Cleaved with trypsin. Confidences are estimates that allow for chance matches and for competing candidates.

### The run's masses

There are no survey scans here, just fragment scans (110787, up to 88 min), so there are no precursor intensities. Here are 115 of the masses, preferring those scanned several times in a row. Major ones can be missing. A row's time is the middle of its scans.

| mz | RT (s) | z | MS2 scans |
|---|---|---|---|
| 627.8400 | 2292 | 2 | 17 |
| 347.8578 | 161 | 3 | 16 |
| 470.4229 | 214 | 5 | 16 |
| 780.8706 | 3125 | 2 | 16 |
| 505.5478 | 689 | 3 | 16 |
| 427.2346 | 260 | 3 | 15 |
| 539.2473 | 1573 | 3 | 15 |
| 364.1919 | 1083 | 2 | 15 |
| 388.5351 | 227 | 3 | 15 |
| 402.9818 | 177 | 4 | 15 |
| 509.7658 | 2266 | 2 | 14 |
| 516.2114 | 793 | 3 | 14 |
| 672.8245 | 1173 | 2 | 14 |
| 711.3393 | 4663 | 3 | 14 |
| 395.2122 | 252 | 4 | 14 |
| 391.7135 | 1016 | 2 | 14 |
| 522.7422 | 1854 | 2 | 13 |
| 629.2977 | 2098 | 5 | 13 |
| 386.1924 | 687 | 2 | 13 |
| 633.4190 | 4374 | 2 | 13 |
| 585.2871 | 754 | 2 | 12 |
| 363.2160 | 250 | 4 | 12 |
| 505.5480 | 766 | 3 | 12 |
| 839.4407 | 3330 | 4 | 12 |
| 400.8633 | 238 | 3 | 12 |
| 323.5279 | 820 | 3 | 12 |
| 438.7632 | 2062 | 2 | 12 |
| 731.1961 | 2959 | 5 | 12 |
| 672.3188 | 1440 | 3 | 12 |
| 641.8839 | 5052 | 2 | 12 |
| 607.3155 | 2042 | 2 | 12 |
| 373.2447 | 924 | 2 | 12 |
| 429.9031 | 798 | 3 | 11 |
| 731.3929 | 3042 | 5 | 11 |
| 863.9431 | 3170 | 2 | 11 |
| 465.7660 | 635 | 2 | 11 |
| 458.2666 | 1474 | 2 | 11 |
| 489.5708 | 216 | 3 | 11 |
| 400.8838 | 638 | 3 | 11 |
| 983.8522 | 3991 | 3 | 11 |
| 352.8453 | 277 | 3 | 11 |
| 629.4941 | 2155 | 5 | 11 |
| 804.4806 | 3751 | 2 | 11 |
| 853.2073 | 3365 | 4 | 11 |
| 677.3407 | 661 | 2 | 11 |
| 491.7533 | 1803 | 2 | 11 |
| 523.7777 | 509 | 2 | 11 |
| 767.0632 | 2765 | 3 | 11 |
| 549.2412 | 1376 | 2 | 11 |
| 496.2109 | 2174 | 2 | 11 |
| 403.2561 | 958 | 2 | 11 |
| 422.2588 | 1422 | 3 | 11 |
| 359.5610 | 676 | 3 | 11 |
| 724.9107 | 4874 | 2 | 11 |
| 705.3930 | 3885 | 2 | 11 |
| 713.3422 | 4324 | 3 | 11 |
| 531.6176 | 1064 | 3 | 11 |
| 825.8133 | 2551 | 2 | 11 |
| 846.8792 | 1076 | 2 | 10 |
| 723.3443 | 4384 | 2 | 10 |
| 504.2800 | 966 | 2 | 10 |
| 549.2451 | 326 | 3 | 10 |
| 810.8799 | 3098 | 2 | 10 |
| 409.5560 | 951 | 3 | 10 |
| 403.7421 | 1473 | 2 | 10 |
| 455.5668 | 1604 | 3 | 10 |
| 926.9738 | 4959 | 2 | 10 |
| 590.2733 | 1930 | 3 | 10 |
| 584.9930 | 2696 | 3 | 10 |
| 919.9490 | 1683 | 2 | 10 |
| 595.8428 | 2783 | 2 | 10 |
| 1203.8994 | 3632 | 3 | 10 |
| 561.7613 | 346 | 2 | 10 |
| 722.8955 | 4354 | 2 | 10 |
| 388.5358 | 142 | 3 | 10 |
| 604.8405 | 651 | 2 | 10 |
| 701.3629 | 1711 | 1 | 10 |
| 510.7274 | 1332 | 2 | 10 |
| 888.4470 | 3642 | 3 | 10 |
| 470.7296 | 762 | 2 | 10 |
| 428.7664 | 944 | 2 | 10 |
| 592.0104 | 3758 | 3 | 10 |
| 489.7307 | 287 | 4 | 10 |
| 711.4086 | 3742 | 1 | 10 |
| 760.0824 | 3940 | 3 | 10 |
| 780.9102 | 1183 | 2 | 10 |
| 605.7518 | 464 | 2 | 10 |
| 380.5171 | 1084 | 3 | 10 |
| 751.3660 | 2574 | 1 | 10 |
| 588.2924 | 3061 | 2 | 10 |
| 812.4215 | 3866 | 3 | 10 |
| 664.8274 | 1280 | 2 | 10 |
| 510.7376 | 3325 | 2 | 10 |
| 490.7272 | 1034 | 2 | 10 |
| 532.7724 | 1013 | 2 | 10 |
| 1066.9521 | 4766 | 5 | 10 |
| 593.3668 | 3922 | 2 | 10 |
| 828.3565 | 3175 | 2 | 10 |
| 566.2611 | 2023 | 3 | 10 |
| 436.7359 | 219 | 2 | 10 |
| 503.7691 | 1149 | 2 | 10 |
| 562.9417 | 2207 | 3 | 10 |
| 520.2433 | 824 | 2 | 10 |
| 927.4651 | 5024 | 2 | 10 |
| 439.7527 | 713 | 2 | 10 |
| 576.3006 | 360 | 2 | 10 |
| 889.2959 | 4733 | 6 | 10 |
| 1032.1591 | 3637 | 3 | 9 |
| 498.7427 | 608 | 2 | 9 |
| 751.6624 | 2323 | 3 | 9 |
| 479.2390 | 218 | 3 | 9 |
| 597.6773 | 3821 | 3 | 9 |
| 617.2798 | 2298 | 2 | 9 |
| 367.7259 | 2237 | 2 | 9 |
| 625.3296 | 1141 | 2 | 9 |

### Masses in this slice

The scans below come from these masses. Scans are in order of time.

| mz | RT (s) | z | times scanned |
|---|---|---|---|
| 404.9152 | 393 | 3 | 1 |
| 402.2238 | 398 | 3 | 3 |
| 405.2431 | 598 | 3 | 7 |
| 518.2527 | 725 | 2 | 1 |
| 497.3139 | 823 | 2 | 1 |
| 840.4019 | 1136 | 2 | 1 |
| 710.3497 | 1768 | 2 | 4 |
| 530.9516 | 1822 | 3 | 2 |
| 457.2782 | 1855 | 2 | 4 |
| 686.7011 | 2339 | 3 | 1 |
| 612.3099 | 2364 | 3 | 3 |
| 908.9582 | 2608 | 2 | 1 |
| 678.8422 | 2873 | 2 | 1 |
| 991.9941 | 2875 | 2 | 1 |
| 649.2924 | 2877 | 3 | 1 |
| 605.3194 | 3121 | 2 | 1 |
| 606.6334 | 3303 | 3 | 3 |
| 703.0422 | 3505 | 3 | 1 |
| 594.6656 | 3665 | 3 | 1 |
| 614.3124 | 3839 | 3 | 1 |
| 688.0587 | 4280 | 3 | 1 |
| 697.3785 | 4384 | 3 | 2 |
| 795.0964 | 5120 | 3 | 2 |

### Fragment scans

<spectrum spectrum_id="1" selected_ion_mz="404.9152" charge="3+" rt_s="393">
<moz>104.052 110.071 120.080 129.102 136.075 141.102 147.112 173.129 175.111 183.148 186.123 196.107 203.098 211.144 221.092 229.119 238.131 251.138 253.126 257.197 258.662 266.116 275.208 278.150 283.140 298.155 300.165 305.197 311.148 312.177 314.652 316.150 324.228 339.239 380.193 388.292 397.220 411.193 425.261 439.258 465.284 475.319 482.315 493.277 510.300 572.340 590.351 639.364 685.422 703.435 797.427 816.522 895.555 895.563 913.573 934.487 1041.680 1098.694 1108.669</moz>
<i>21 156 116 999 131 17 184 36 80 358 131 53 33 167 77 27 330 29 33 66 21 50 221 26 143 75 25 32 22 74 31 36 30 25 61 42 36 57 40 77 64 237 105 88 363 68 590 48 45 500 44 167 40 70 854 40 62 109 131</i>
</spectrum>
Putative IDs:
* NGKPILDSIKK, probability 0.99
Fragment matches:
- y(1)-H2O, 129.102
- y(1), 147.112
- int(PI-CO), 183.148
- int(GK), 186.123
- int(PI), 211.144
- int(LD), 229.119
- y(2)-H2O, 257.197
- y(2), 275.208
- b(3)-NH3, 283.140
- b(3), 300.165
- y(8)^3+, 305.197
- int(LDS), 316.150
- int(PIL), 324.228
- int(KPI), 339.239
- b(4)-NH3, 380.193
- y(3), 388.292
- b(4), 397.220
- int(PILD), 439.258
- y(4), 475.319
- b(5)-NH3, 493.277
- b(5), 510.300
- y(5)-H2O, 572.340
- y(5), 590.351
- y(6)-H2O, 685.422
- y(6), 703.435
- y(7), 816.522
- y(8)-H2O, 895.563
- y(8), 913.573
- y(9), 1041.680
- y(10), 1098.694

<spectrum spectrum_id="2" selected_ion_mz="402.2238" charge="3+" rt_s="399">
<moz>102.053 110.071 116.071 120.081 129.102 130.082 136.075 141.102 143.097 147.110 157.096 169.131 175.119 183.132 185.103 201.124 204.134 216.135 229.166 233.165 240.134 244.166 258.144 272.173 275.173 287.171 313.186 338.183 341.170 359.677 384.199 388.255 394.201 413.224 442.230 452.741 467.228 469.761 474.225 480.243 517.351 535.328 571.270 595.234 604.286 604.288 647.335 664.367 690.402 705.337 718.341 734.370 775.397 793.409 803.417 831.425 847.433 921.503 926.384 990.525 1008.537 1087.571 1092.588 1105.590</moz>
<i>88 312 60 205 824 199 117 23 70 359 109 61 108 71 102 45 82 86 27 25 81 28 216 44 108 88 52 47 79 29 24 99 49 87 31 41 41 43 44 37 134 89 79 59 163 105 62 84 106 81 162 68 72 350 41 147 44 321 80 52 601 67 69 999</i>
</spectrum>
Putative IDs:
* VPSKEEFIQK, probability 0.99
Fragment matches:
- Imm-F, 120.081
- y(1)-H2O, 129.102
- a(2), 169.131
- int(SK), 216.135
- y(2)-NH3, 258.144
- y(2), 275.173
- int(PSK), 313.186
- y(3), 388.255
- int(PSKE), 442.230
- y(7)-NH3^2+, 452.741
- y(4), 535.328
- int(PSKEE), 571.270
- y(5)-NH3, 647.335
- y(5), 664.367
- int(PSKEEF), 718.341
- y(6)-H2O, 775.397
- y(6), 793.409
- y(7), 921.503
- y(8)-H2O, 990.525
- y(8), 1008.537
- y(9)-H2O, 1087.571
- y(9), 1105.590

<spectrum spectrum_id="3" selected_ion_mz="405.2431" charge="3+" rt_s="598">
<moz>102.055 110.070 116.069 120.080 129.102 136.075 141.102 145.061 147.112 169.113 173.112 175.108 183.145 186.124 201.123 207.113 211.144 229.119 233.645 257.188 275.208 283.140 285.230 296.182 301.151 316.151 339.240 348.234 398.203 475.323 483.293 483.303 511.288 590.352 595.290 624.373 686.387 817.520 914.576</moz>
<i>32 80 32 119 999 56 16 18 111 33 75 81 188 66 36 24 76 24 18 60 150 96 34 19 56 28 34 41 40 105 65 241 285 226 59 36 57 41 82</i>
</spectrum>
Compared with scan 1, this peptide measures about 0.98 Da heavier. The peaks in common include that scan's y(1), y(2), y(4) and y(5). Shifted by that mass: that scan's b(3) to 301.151, b(4) to 398.203, b(5) to 511.288.
Putative IDs:
* N(deam)GKPILDSIKK, probability 0.98
Fragment matches:
- y(1)-H2O, 129.102
- a(2), 145.061
- y(1), 147.112
- y(2), 275.208
- b(3)-H2O, 283.140
- b(3), 301.151
- int(LDS), 316.151
- int(KPI), 339.240
- b(4), 398.203
- y(4), 475.323
- a(5), 483.293
- b(5), 511.288
- y(5), 590.352
- b(6), 624.373

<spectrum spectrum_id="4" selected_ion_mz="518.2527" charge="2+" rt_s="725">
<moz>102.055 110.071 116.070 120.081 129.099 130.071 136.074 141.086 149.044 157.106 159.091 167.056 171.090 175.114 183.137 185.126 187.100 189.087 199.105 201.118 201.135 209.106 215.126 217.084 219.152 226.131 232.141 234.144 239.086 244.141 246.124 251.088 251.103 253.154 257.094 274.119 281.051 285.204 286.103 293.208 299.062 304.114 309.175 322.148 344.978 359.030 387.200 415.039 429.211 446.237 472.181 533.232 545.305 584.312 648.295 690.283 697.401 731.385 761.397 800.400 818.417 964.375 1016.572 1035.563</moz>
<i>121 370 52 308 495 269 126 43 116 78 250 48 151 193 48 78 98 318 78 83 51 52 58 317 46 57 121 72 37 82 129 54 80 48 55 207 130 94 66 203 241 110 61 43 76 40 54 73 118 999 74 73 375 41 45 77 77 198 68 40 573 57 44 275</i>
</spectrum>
Putative IDs:
* SESWVPSSR as its M+1 isotope, probability 0.99
Fragment matches:
- Imm-E, 102.055
- Imm-W, 159.091
- a(2), 189.087
- b(2), 217.084
- y(2)-H2O, 244.141
- b(3)-H2O, 286.103
- b(3), 304.114
- y(4)-NH3, 429.211
- y(4), 446.237
- b(4)-H2O, 472.181
- y(5), 545.305
- y(6), 731.385
- y(7)-H2O, 800.400
- y(7), 818.417

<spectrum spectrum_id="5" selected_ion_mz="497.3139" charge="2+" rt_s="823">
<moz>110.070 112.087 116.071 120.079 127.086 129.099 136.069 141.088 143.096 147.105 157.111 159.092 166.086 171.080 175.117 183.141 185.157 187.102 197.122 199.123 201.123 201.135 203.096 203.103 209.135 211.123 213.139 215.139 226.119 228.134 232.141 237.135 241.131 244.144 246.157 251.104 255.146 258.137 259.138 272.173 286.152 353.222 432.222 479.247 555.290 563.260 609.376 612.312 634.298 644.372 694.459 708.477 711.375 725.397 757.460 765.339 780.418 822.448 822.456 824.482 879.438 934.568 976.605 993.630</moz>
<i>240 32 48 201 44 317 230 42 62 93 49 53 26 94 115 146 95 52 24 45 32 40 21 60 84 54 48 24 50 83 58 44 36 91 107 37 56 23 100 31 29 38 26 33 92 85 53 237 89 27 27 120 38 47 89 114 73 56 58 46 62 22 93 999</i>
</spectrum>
Putative IDs:
* REPIIIPR, probability 0.45
Fragment matches:
- Imm-R-NH3, 112.087
- y(1), 175.117
- y(2)-NH3, 255.146
- y(2), 272.173
- b(2), 286.152
- b(6)-NH3^2+, 353.222
- b(5), 609.376
- y(6), 708.477

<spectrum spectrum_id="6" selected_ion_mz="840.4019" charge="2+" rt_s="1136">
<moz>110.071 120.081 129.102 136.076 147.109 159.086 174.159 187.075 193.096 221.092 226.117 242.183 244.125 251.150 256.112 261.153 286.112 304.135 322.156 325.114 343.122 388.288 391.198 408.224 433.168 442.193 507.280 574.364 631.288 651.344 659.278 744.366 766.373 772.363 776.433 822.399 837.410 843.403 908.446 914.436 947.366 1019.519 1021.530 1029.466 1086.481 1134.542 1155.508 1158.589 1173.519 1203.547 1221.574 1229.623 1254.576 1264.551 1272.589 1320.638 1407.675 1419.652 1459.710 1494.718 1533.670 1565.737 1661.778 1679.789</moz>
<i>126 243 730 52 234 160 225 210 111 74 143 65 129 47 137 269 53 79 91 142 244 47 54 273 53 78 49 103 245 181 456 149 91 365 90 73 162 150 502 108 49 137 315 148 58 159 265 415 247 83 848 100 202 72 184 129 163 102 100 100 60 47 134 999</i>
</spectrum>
Putative IDs:
* GYTEAHIAADGSVFNK, probability 0.99
Fragment matches:
- Imm-H, 110.071
- Imm-F, 120.081
- y(1)-H2O, 129.102
- Imm-Y, 136.076
- a(2), 193.096
- b(2), 221.092
- y(2)-NH3, 244.125
- int(HI), 251.150
- y(2), 261.153
- y(3)-NH3, 391.198
- y(3), 408.224
- b(4)-H2O, 433.168
- y(6), 651.344
- b(6), 659.278
- a(7), 744.366
- y(7), 766.373
- b(7), 772.363
- y(8), 837.410
- b(8), 843.403
- y(9), 908.446
- b(9), 914.436
- y(10), 1021.530
- b(10), 1029.466
- b(11), 1086.481
- b(12)-H2O, 1155.508
- y(11), 1158.589
- b(12), 1173.519
- y(12), 1229.623
- b(13)-H2O, 1254.576
- b(13), 1272.589
- b(14), 1419.652
- y(14), 1459.710

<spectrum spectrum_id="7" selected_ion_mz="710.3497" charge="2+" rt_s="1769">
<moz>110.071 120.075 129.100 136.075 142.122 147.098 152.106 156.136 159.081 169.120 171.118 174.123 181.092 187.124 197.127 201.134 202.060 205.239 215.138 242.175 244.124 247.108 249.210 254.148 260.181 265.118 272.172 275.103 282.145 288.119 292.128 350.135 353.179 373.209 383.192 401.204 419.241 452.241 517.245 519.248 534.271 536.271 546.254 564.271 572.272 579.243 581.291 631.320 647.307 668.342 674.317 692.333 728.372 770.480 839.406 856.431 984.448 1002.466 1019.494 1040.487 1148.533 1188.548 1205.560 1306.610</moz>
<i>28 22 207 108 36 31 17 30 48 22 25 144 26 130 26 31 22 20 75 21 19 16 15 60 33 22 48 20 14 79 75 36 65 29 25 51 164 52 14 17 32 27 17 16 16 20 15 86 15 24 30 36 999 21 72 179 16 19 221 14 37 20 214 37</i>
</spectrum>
Putative IDs:
* LTGEYQPPDFPR, probability 0.99
Fragment matches:
- Imm-Y, 136.075
- b(2)-H2O, 197.127
- b(2), 215.138
- b(3)-H2O, 254.148
- y(2), 272.172
- int(TGE), 288.119
- int(YQ), 292.128
- int(GEY), 350.135
- a(4), 373.209
- b(4)-H2O, 383.192
- b(4), 401.204
- y(3), 419.241
- y(4)-NH3, 517.245
- y(4), 534.271
- a(5), 536.271
- b(5)-H2O, 546.254
- b(5), 564.271
- y(5), 631.320
- b(6)-H2O, 674.317
- b(6), 692.333
- y(6), 728.372
- y(7)-NH3, 839.406
- y(7), 856.431
- y(8)-NH3, 1002.466
- y(8), 1019.494
- b(10), 1148.533
- y(10), 1205.560
- y(11), 1306.610

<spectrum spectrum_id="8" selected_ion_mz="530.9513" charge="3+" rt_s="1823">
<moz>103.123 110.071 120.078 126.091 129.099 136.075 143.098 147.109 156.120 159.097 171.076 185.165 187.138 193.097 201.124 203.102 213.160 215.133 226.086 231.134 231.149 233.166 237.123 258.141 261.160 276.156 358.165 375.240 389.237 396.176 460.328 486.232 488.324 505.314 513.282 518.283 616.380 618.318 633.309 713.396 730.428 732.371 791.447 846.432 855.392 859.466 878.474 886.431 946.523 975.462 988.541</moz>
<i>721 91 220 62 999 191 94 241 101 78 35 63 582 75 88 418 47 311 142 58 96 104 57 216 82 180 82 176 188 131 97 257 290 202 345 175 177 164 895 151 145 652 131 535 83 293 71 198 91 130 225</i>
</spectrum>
Putative IDs:
* KVFLQNEVDEIEK, probability 0.99
Fragment matches:
- Imm-F, 120.078
- y(2)-H2O, 258.141
- y(2), 276.156
- b(3), 375.240
- y(3), 389.237
- a(4), 460.328
- b(4), 488.324
- y(4), 518.283
- b(5), 616.380
- y(5), 633.309
- b(6)-NH3, 713.396
- b(6), 730.428
- y(6), 732.371
- b(7), 859.466
- y(8), 975.462

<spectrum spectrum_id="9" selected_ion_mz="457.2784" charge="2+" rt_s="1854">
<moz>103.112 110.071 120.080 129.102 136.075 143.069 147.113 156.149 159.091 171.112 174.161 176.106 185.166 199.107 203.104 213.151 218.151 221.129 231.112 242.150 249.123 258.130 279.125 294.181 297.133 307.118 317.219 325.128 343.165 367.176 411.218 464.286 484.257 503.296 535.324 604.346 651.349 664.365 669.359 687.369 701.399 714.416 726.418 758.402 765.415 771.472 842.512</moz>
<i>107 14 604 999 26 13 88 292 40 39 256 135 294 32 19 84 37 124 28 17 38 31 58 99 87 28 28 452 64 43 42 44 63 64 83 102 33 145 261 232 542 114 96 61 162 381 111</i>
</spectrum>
Putative IDs:
* VLPTWVAK, probability 0.99
Fragment matches:
- y(1)-H2O, 129.102
- y(1), 147.113
- Imm-W, 159.091
- a(2), 185.166
- y(2), 218.151
- y(3), 317.219
- y(4), 503.296
- y(5), 604.346
- y(6), 701.399

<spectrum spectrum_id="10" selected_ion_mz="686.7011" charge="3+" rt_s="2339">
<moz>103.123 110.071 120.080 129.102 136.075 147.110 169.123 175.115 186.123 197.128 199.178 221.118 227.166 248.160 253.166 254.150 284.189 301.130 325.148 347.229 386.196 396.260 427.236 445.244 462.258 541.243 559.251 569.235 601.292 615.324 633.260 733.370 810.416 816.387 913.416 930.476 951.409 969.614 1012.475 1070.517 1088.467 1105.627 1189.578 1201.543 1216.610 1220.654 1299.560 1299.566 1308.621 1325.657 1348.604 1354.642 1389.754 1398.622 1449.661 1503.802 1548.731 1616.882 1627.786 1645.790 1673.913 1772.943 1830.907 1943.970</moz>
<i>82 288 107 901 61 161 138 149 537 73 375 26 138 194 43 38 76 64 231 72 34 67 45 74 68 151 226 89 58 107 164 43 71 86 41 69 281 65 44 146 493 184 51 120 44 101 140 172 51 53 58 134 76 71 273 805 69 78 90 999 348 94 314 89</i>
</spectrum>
Putative IDs:
* LLGKPVTFLHDCVGDDVTK as its M+1 isotope, probability 0.90
Fragment matches:
- Imm-H, 110.071
- Imm-F, 120.080
- y(1)-H2O, 129.102
- a(2), 199.178
- y(2), 248.160
- y(3), 347.229
- int(LGKP), 396.260
- int(PVTF), 445.244
- y(4), 462.258
- y(7), 733.370
- y(9), 951.409
- b(9), 969.614
- y(10), 1088.467
- y(11), 1201.543
- y(12), 1348.604
- y(13), 1449.661
- y(14), 1548.731
- y(15)-H2O, 1627.786
- y(15), 1645.790
- y(17), 1830.907
- y(18), 1943.970

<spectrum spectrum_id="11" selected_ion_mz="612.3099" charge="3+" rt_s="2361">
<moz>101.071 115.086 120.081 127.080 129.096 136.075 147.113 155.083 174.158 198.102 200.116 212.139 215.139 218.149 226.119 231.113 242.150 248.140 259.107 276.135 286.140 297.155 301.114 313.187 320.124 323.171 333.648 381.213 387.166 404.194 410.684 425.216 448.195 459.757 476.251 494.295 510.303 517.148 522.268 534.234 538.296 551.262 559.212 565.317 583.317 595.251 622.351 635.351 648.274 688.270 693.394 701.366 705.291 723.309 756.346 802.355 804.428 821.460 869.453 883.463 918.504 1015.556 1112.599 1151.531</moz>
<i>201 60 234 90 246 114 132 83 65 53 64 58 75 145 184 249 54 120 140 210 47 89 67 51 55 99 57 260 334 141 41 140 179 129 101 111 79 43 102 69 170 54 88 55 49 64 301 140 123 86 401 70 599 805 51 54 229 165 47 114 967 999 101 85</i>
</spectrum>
Putative IDs:
* QFQFDGPPPQAGAIYAK, probability 0.99
Fragment matches:
- a(1), 101.071
- Imm-F, 120.081
- Imm-Y, 136.075
- y(1), 147.113
- int(GP), 155.083
- y(2), 218.149
- int(PQ), 226.119
- int(GAI), 242.150
- a(2), 248.140
- b(2)-NH3, 259.107
- b(2), 276.135
- int(PQA), 297.155
- int(AGAI), 313.187
- int(FDG), 320.124
- int(PPQ), 323.171
- y(3), 381.213
- b(3)-NH3, 387.166
- b(3), 404.194
- int(PQAGA), 425.216
- y(9)^2+, 459.757
- y(4), 494.295
- int(PPQAGA), 522.268
- b(4)-NH3, 534.234
- int(PQAGAI), 538.296
- b(4), 551.262
- y(6), 622.351
- b(5)-H2O, 648.274
- y(7), 693.394
- b(6)-H2O, 705.291
- b(6), 723.309
- b(7)-H2O, 802.355
- y(8)-NH3, 804.428
- y(8), 821.460
- y(9), 918.504
- y(10), 1015.556
- y(11), 1112.599

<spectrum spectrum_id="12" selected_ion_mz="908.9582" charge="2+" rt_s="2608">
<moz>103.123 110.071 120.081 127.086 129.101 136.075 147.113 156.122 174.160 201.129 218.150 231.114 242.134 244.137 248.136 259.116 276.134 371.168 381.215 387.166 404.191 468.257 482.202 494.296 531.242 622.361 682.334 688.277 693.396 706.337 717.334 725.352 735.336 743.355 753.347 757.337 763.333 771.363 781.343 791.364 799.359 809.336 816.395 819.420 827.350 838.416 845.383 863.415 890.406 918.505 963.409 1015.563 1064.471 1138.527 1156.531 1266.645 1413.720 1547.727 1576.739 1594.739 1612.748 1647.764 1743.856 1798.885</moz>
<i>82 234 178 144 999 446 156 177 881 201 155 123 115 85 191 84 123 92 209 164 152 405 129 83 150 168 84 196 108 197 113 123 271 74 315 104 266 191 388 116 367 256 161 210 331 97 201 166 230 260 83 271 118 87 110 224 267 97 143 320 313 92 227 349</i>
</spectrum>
Against scan 11, this peptide measures about 18.01 Da lighter. Recurring here: scan 11's y(1), y(2), y(3), y(4), y(6), y(7), y(9) and y(10).
Putative IDs:
* QFQFD(-h2o)GPPPQAGAIYAK, probability 0.85
Fragment matches:
- Imm-F, 120.081
- y(1)-H2O, 129.101
- Imm-Y, 136.075
- y(1), 147.113
- y(2), 218.150
- a(2), 248.136
- b(2), 276.134
- y(3), 381.215
- b(3)-NH3, 387.166
- b(3), 404.191
- y(4), 494.296
- y(6), 622.361
- b(6)-NH3, 688.277
- y(7), 693.396
- y(9), 918.505
- y(10), 1015.563
- y(13), 1266.645
- y(14), 1413.720

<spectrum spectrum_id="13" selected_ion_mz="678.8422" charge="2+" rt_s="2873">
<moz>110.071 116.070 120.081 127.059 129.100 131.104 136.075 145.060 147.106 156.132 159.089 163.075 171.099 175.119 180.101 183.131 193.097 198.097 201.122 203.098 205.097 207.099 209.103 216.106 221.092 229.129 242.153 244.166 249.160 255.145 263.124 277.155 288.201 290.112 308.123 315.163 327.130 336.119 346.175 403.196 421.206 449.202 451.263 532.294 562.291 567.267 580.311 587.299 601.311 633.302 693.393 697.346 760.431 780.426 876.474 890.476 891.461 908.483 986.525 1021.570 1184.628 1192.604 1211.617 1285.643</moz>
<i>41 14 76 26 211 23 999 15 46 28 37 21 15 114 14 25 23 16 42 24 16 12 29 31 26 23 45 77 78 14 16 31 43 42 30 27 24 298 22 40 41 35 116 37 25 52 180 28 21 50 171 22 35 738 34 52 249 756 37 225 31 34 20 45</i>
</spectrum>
Putative IDs:
* GDYLQSIEYLR, probability 0.99
Fragment matches:
- Imm-Y, 136.075
- a(2), 145.060
- y(1), 175.119
- int(SI), 201.122
- int(YL-CO), 249.160
- int(YL), 277.155
- y(2), 288.201
- a(3), 308.123
- b(3), 336.119
- a(4), 421.206
- b(4), 449.202
- y(3), 451.263
- y(4)-H2O, 562.291
- y(4), 580.311
- y(5), 693.393
- y(6), 780.426
- y(7)-H2O, 890.476
- y(7)-NH3, 891.461
- y(7), 908.483
- y(8), 1021.570
- y(9), 1184.628

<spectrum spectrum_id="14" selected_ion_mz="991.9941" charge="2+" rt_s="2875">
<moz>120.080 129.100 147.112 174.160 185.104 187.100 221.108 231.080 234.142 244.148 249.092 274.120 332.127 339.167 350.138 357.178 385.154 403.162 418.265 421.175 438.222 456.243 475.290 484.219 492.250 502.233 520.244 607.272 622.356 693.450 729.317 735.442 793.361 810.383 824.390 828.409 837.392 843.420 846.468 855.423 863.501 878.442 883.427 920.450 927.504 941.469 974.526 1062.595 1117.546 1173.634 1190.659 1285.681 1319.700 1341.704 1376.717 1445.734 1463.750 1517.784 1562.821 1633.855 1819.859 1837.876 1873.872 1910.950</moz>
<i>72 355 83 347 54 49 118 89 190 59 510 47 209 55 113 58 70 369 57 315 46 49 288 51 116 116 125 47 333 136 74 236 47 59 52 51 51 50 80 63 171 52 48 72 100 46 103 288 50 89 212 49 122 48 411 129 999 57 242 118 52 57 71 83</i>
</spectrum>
Putative IDs:
* M(ox)TTAVSGEQAQQLFGALSK, probability 0.99
Fragment matches:
- Imm-F, 120.080
- y(1), 147.112
- b(2)-H2O, 231.080
- y(2), 234.142
- b(2), 249.092
- b(3)-H2O, 332.127
- b(3), 350.138
- b(4)-CH4SO, 357.178
- b(4)-H2O, 403.162
- y(4), 418.265
- b(4), 421.175
- b(5)-CH4SO, 456.243
- y(5), 475.290
- a(5), 492.250
- b(5)-H2O, 502.233
- b(5), 520.244
- b(6), 607.272
- y(6), 622.356
- y(7), 735.442
- y(8)-NH3, 846.468
- y(8), 863.501
- y(9)-NH3, 974.526
- y(10), 1062.595
- y(11)-NH3, 1173.634
- y(11), 1190.659
- y(12), 1319.700
- y(13), 1376.717
- y(14)-H2O, 1445.734
- y(14), 1463.750
- y(15), 1562.821
- y(16), 1633.855
- b(18)-NH3, 1819.859

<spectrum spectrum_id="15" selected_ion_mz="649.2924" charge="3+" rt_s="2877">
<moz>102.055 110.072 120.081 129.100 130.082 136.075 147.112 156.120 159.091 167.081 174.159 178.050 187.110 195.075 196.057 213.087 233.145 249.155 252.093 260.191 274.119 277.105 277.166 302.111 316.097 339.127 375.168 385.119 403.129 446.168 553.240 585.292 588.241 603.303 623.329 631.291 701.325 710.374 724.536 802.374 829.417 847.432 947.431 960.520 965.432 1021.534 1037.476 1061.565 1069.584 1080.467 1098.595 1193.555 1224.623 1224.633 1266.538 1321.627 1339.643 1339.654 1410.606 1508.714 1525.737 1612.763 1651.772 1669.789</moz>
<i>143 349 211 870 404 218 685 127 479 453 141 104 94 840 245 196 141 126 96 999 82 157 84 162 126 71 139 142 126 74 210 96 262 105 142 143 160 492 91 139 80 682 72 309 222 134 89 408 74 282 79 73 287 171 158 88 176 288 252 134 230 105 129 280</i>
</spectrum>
Putative IDs:
* EM(ox)GSWDYTLHSFTDIK, probability 0.99
Fragment matches:
- a(1), 102.055
- Imm-H, 110.072
- Imm-F, 120.081
- Imm-Y, 136.075
- y(1), 147.112
- Imm-W, 159.091
- b(2)-CH4SO, 213.087
- int(SW), 274.119
- int(WD), 302.111
- b(3)-H2O, 316.097
- b(4)-H2O, 403.129
- int(GSWD), 446.168
- y(6), 710.374
- y(7)-H2O, 829.417
- y(7), 847.432
- y(8), 960.520
- y(9), 1061.565
- y(10), 1224.623
- y(11), 1339.654
- y(12)-NH3, 1508.714
- y(12), 1525.737
- y(13), 1612.763
- y(14)-H2O, 1651.772
- y(14), 1669.789

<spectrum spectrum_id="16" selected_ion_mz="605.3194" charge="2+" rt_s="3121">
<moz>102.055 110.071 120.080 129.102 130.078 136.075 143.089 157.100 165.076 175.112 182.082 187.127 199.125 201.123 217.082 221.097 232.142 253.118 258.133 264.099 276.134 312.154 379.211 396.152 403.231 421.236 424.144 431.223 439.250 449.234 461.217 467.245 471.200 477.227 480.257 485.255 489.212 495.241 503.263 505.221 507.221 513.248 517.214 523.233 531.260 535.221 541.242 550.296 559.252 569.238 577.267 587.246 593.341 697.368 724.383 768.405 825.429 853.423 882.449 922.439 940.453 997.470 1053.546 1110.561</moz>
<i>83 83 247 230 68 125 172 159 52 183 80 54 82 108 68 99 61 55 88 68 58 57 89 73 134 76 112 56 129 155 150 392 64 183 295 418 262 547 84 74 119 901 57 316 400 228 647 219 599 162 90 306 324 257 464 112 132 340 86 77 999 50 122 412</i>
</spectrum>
Putative IDs:
* VGLSEMITFGR, probability 0.99
Fragment matches:
- Imm-E, 102.055
- Imm-F, 120.080
- a(2), 129.102
- b(2), 157.100
- y(2), 232.142
- y(3), 379.211
- y(4), 480.257
- y(5), 593.341
- y(6), 724.383
- y(7), 853.423
- y(8)-H2O, 922.439
- y(8), 940.453
- y(9), 1053.546
- y(10), 1110.561

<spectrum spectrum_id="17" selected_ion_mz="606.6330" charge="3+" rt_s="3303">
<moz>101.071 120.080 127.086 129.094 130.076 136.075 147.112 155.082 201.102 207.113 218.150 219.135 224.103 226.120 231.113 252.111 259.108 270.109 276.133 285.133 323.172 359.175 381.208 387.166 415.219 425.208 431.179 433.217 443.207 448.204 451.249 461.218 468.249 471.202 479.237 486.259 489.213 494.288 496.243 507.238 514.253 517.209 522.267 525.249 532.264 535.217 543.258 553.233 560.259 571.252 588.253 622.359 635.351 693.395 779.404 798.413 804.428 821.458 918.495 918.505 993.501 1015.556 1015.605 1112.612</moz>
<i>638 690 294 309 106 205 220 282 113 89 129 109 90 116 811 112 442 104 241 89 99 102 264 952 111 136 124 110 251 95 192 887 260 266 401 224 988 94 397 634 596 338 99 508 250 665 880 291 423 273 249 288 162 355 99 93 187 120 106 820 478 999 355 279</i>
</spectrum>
Against scan 11, the neutral mass is about 17.03 Da lighter. Shared peaks include that scan's y(2), y(3), y(6), y(7), y(8), y(9), y(10) and y(11). Shifted by that mass: that scan's b(2) to 259.108, b(3) to 387.166.
Putative IDs:
* (pyro)-QFQFDGPPPQAGAIYAK, probability 0.99
Fragment matches:
- Imm-Q, 101.071
- Imm-F, 120.080
- Imm-Y, 136.075
- y(1), 147.112
- y(2), 218.150
- a(2), 231.113
- b(2), 259.108
- int(DGP), 270.109
- int(PPQ), 323.172
- a(3), 359.175
- y(3), 381.208
- b(3), 387.166
- y(9)-NH3^2+, 451.249
- b(4)-NH3, 517.209
- int(PPQAGA), 522.267
- y(6), 622.359
- y(7), 693.395
- y(8)-NH3, 804.428
- y(8), 821.458
- y(9), 918.505
- y(10), 1015.556
- y(11), 1112.612

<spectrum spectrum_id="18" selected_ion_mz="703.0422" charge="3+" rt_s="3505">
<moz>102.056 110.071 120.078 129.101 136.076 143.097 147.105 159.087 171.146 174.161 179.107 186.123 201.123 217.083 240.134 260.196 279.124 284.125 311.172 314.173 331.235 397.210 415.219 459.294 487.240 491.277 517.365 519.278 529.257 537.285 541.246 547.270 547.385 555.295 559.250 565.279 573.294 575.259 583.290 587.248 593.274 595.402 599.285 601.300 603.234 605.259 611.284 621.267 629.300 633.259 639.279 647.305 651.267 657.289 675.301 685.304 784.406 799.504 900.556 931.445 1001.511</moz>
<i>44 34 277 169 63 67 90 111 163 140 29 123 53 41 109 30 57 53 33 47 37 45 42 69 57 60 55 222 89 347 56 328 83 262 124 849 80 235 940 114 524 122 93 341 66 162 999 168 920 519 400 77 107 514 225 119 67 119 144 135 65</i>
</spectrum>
Putative IDs:
* VVDTPITEM(ox)GFTGLAVGAALK as its M+1 isotope, probability 0.65
* VVDTP(ox)ITEMGFTGLAVGAALK as its M+1 isotope, probability 0.10
The peaks do not settle the modification site.
Fragment matches, taking the likeliest candidate:
- Imm-E, 102.056
- y(1)-H2O, 129.101
- y(2), 260.196
- b(3), 314.173
- y(3), 331.235
- b(4)-H2O, 397.210
- b(4), 415.219
- y(5), 459.294
- y(9), 799.504
- y(10), 900.556

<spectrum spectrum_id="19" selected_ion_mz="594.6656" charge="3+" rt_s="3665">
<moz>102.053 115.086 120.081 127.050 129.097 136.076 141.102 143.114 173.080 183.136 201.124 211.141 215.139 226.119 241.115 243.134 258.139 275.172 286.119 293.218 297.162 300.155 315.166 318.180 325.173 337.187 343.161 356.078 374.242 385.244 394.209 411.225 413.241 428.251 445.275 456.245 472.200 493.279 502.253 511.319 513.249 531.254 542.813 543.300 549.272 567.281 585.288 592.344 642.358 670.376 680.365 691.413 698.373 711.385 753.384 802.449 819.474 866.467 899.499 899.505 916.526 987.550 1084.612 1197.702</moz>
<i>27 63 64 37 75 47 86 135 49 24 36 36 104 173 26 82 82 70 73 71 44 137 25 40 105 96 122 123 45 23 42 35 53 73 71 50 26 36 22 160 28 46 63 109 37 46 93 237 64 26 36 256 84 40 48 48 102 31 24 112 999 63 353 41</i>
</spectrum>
Putative IDs:
* GDLGIEIPAPQVFAVQK, probability 0.99
Fragment matches:
- Imm-F, 120.081
- int(IE-CO), 215.139
- int(PQ), 226.119
- int(IE), 243.134
- y(2), 275.172
- int(GIE), 300.155
- a(4), 315.166
- int(VFA), 318.180
- b(4), 343.161
- y(3), 374.242
- int(PAPQ), 394.209
- int(EIPA), 411.225
- int(LGIE), 413.241
- y(4)-NH3, 428.251
- y(4), 445.275
- b(5), 456.245
- int(PAPQV), 493.279
- y(10)^2+, 542.813
- b(6)-H2O, 567.281
- b(6), 585.288
- y(5), 592.344
- int(PQVFAV), 642.358
- a(7), 670.376
- b(7)-H2O, 680.365
- y(6), 691.413
- b(7), 698.373
- y(7)-NH3, 802.449
- y(7), 819.474
- b(9), 866.467
- y(8)-NH3, 899.499
- y(8), 916.526
- y(9), 987.550
- y(10), 1084.612
- y(11), 1197.702

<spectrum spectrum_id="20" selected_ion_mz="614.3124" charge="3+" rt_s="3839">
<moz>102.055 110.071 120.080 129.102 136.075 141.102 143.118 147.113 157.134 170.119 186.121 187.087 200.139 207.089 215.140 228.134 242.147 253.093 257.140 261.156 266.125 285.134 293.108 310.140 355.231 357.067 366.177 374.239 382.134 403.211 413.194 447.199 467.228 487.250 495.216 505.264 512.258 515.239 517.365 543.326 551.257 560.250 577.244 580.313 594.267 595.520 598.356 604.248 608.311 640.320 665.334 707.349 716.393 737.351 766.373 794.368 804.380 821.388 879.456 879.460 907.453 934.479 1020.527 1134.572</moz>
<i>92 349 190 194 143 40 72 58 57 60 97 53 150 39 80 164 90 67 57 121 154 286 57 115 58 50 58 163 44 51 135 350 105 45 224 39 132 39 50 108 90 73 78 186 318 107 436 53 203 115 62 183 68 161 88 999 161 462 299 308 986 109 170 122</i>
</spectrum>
Putative IDs:
* LEDHLEGIINIFHQY, probability 0.99
Fragment matches:
- Imm-E, 102.055
- Imm-H, 110.071
- Imm-F, 120.080
- Imm-Y, 136.075
- int(IN-CO), 200.139
- a(2), 215.140
- int(IN), 228.134
- int(DH), 253.093
- int(FH-CO), 257.140
- int(HQ), 266.125
- int(FH), 285.134
- y(2)-NH3, 293.108
- y(2), 310.140
- int(DHL), 366.177
- int(EDH), 382.134
- int(FHQ), 413.194
- y(3), 447.199
- a(4), 467.228
- b(4), 495.216
- int(NIFH), 512.258
- y(4)-NH3, 577.244
- y(4), 594.267
- b(5), 608.311
- y(5), 707.349
- b(6), 737.351
- a(7), 766.373
- b(7), 794.368
- y(6)-NH3, 804.380
- y(6), 821.388
- a(8), 879.456
- b(8), 907.453
- y(7), 934.479
- b(9), 1020.527
- b(10), 1134.572

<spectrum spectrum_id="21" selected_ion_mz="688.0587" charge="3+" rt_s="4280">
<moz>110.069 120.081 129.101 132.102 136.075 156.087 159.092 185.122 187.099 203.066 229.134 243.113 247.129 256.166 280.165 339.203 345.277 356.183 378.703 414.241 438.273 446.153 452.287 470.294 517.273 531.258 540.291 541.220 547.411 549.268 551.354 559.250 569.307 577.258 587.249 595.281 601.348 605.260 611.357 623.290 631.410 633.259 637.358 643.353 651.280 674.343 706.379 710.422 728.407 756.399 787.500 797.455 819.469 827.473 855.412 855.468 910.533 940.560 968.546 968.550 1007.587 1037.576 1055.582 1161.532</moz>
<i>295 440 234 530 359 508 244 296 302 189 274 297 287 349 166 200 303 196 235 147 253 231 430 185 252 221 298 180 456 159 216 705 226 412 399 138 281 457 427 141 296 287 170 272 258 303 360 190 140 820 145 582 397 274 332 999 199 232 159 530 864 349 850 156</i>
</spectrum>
Putative IDs:
* SSTRPNLVLSPLSVALALSH, probability 0.90
Fragment matches:
- Imm-H, 110.069
- int(ALA), 256.166
- b(7)^2+, 378.703
- y(7), 710.422
- a(7), 728.407
- b(7), 756.399
- y(8), 797.455
- a(8), 827.473
- b(8), 855.468
- y(9), 910.533
- a(9), 940.560
- b(9), 968.550
- y(10), 1007.587
- b(10)-H2O, 1037.576
- b(10), 1055.582

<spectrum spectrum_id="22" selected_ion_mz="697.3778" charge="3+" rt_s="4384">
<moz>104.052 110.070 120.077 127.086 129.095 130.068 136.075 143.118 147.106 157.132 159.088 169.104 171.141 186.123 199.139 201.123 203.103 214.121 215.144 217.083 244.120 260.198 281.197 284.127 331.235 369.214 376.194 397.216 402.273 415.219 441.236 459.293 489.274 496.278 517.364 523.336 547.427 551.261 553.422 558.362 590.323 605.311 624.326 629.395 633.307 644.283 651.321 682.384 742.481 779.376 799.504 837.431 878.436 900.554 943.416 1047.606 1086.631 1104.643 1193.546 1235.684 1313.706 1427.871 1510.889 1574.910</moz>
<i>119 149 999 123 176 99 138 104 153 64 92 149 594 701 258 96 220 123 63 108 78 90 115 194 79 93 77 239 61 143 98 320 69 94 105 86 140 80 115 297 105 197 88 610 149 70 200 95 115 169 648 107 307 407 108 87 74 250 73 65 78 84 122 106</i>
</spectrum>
Putative IDs:
* VVDTPITEMGFTGLAVGAALK, probability 0.99
Fragment matches:
- Imm-M, 104.052
- y(2), 260.198
- y(3), 331.235
- y(4), 402.273
- b(4), 415.219
- int(PITE), 441.236
- y(5), 459.293
- y(6), 558.362
- y(7), 629.395
- y(8), 742.481
- y(9), 799.504
- b(8)-H2O, 837.431
- y(10), 900.554
- y(12)-H2O, 1086.631
- y(12), 1104.643
- y(13), 1235.684

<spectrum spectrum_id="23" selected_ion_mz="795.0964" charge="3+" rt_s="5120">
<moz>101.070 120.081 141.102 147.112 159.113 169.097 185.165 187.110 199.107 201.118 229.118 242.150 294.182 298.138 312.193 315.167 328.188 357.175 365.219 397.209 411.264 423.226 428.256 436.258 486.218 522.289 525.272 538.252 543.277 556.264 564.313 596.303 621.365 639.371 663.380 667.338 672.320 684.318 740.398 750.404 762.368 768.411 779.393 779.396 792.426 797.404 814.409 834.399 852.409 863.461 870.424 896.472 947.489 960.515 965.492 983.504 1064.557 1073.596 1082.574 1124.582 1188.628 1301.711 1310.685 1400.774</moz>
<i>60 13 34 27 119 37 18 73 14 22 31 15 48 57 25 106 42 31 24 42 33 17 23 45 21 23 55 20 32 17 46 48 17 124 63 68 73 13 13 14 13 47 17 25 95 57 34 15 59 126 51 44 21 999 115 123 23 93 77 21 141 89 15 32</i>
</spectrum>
Putative IDs:
* SVQLDEPTLVLDLPAEVQAAFK, probability 0.99
Fragment matches:
- Imm-Q, 101.070
- Imm-F, 120.081
- y(1), 147.112
- a(2), 159.113
- b(2)-H2O, 169.097
- b(2), 187.110
- int(PT), 199.107
- int(LD), 229.118
- int(QL), 242.150
- y(2), 294.182
- b(3)-NH3, 298.138
- int(PTL), 312.193
- b(3), 315.167
- int(VLD), 328.188
- int(QLD), 357.175
- y(3), 365.219
- int(DLPA), 397.209
- int(PTLV), 411.264
- y(8)-H2O^2+, 423.226
- b(4), 428.256
- y(4), 436.258
- int(QLDE), 486.218
- b(5)-H2O, 525.272
- b(5), 543.277
- y(5), 564.313
- int(PAEVQA), 596.303
- int(PTLVLD), 639.371
- y(6), 663.380
- b(6), 672.320
- y(7), 792.426
- b(8)-H2O, 852.409
- y(8), 863.461
- b(8), 870.424
- y(9), 960.515
- b(9)-H2O, 965.492
- b(9), 983.504
- b(10)-H2O, 1064.557
- y(10), 1073.596
- b(10), 1082.574
- y(11), 1188.628
- y(12), 1301.711
- b(12), 1310.685
- y(13), 1400.774

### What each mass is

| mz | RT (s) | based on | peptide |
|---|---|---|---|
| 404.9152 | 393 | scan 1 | NGKPILDSIKK |
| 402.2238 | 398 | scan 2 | VPSKEEFIQK |
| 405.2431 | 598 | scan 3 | N(deam)GKPILDSIKK |
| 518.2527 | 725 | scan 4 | SESWVPSSR as its M+1 isotope |
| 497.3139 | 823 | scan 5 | REPIIIPR (only a guess) |
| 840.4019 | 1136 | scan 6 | GYTEAHIAADGSVFNK |
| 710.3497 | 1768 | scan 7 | LTGEYQPPDFPR |
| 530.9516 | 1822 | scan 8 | KVFLQNEVDEIEK |
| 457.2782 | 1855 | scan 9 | VLPTWVAK |
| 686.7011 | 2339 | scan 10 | LLGKPVTFLHDCVGDDVTK as its M+1 isotope |
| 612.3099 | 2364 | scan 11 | QFQFDGPPPQAGAIYAK |
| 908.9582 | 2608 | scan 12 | QFQFD(-h2o)GPPPQAGAIYAK |
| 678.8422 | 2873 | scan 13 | GDYLQSIEYLR |
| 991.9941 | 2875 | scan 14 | M(ox)TTAVSGEQAQQLFGALSK |
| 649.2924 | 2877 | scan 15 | EM(ox)GSWDYTLHSFTDIK |
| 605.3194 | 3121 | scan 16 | VGLSEMITFGR |
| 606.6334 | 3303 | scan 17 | (pyro)-QFQFDGPPPQAGAIYAK |
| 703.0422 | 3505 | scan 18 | VVDTPITEM(ox)GFTGLAVGAALK as its M+1 isotope (uncertain) |
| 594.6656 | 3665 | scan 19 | GDLGIEIPAPQVFAVQK |
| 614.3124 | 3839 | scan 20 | LEDHLEGIINIFHQY |
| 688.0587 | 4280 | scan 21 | SSTRPNLVLSPLSVALALSH |
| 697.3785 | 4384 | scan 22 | VVDTPITEMGFTGLAVGAALK |
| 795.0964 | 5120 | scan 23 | SVQLDEPTLVLDLPAEVQAAFK |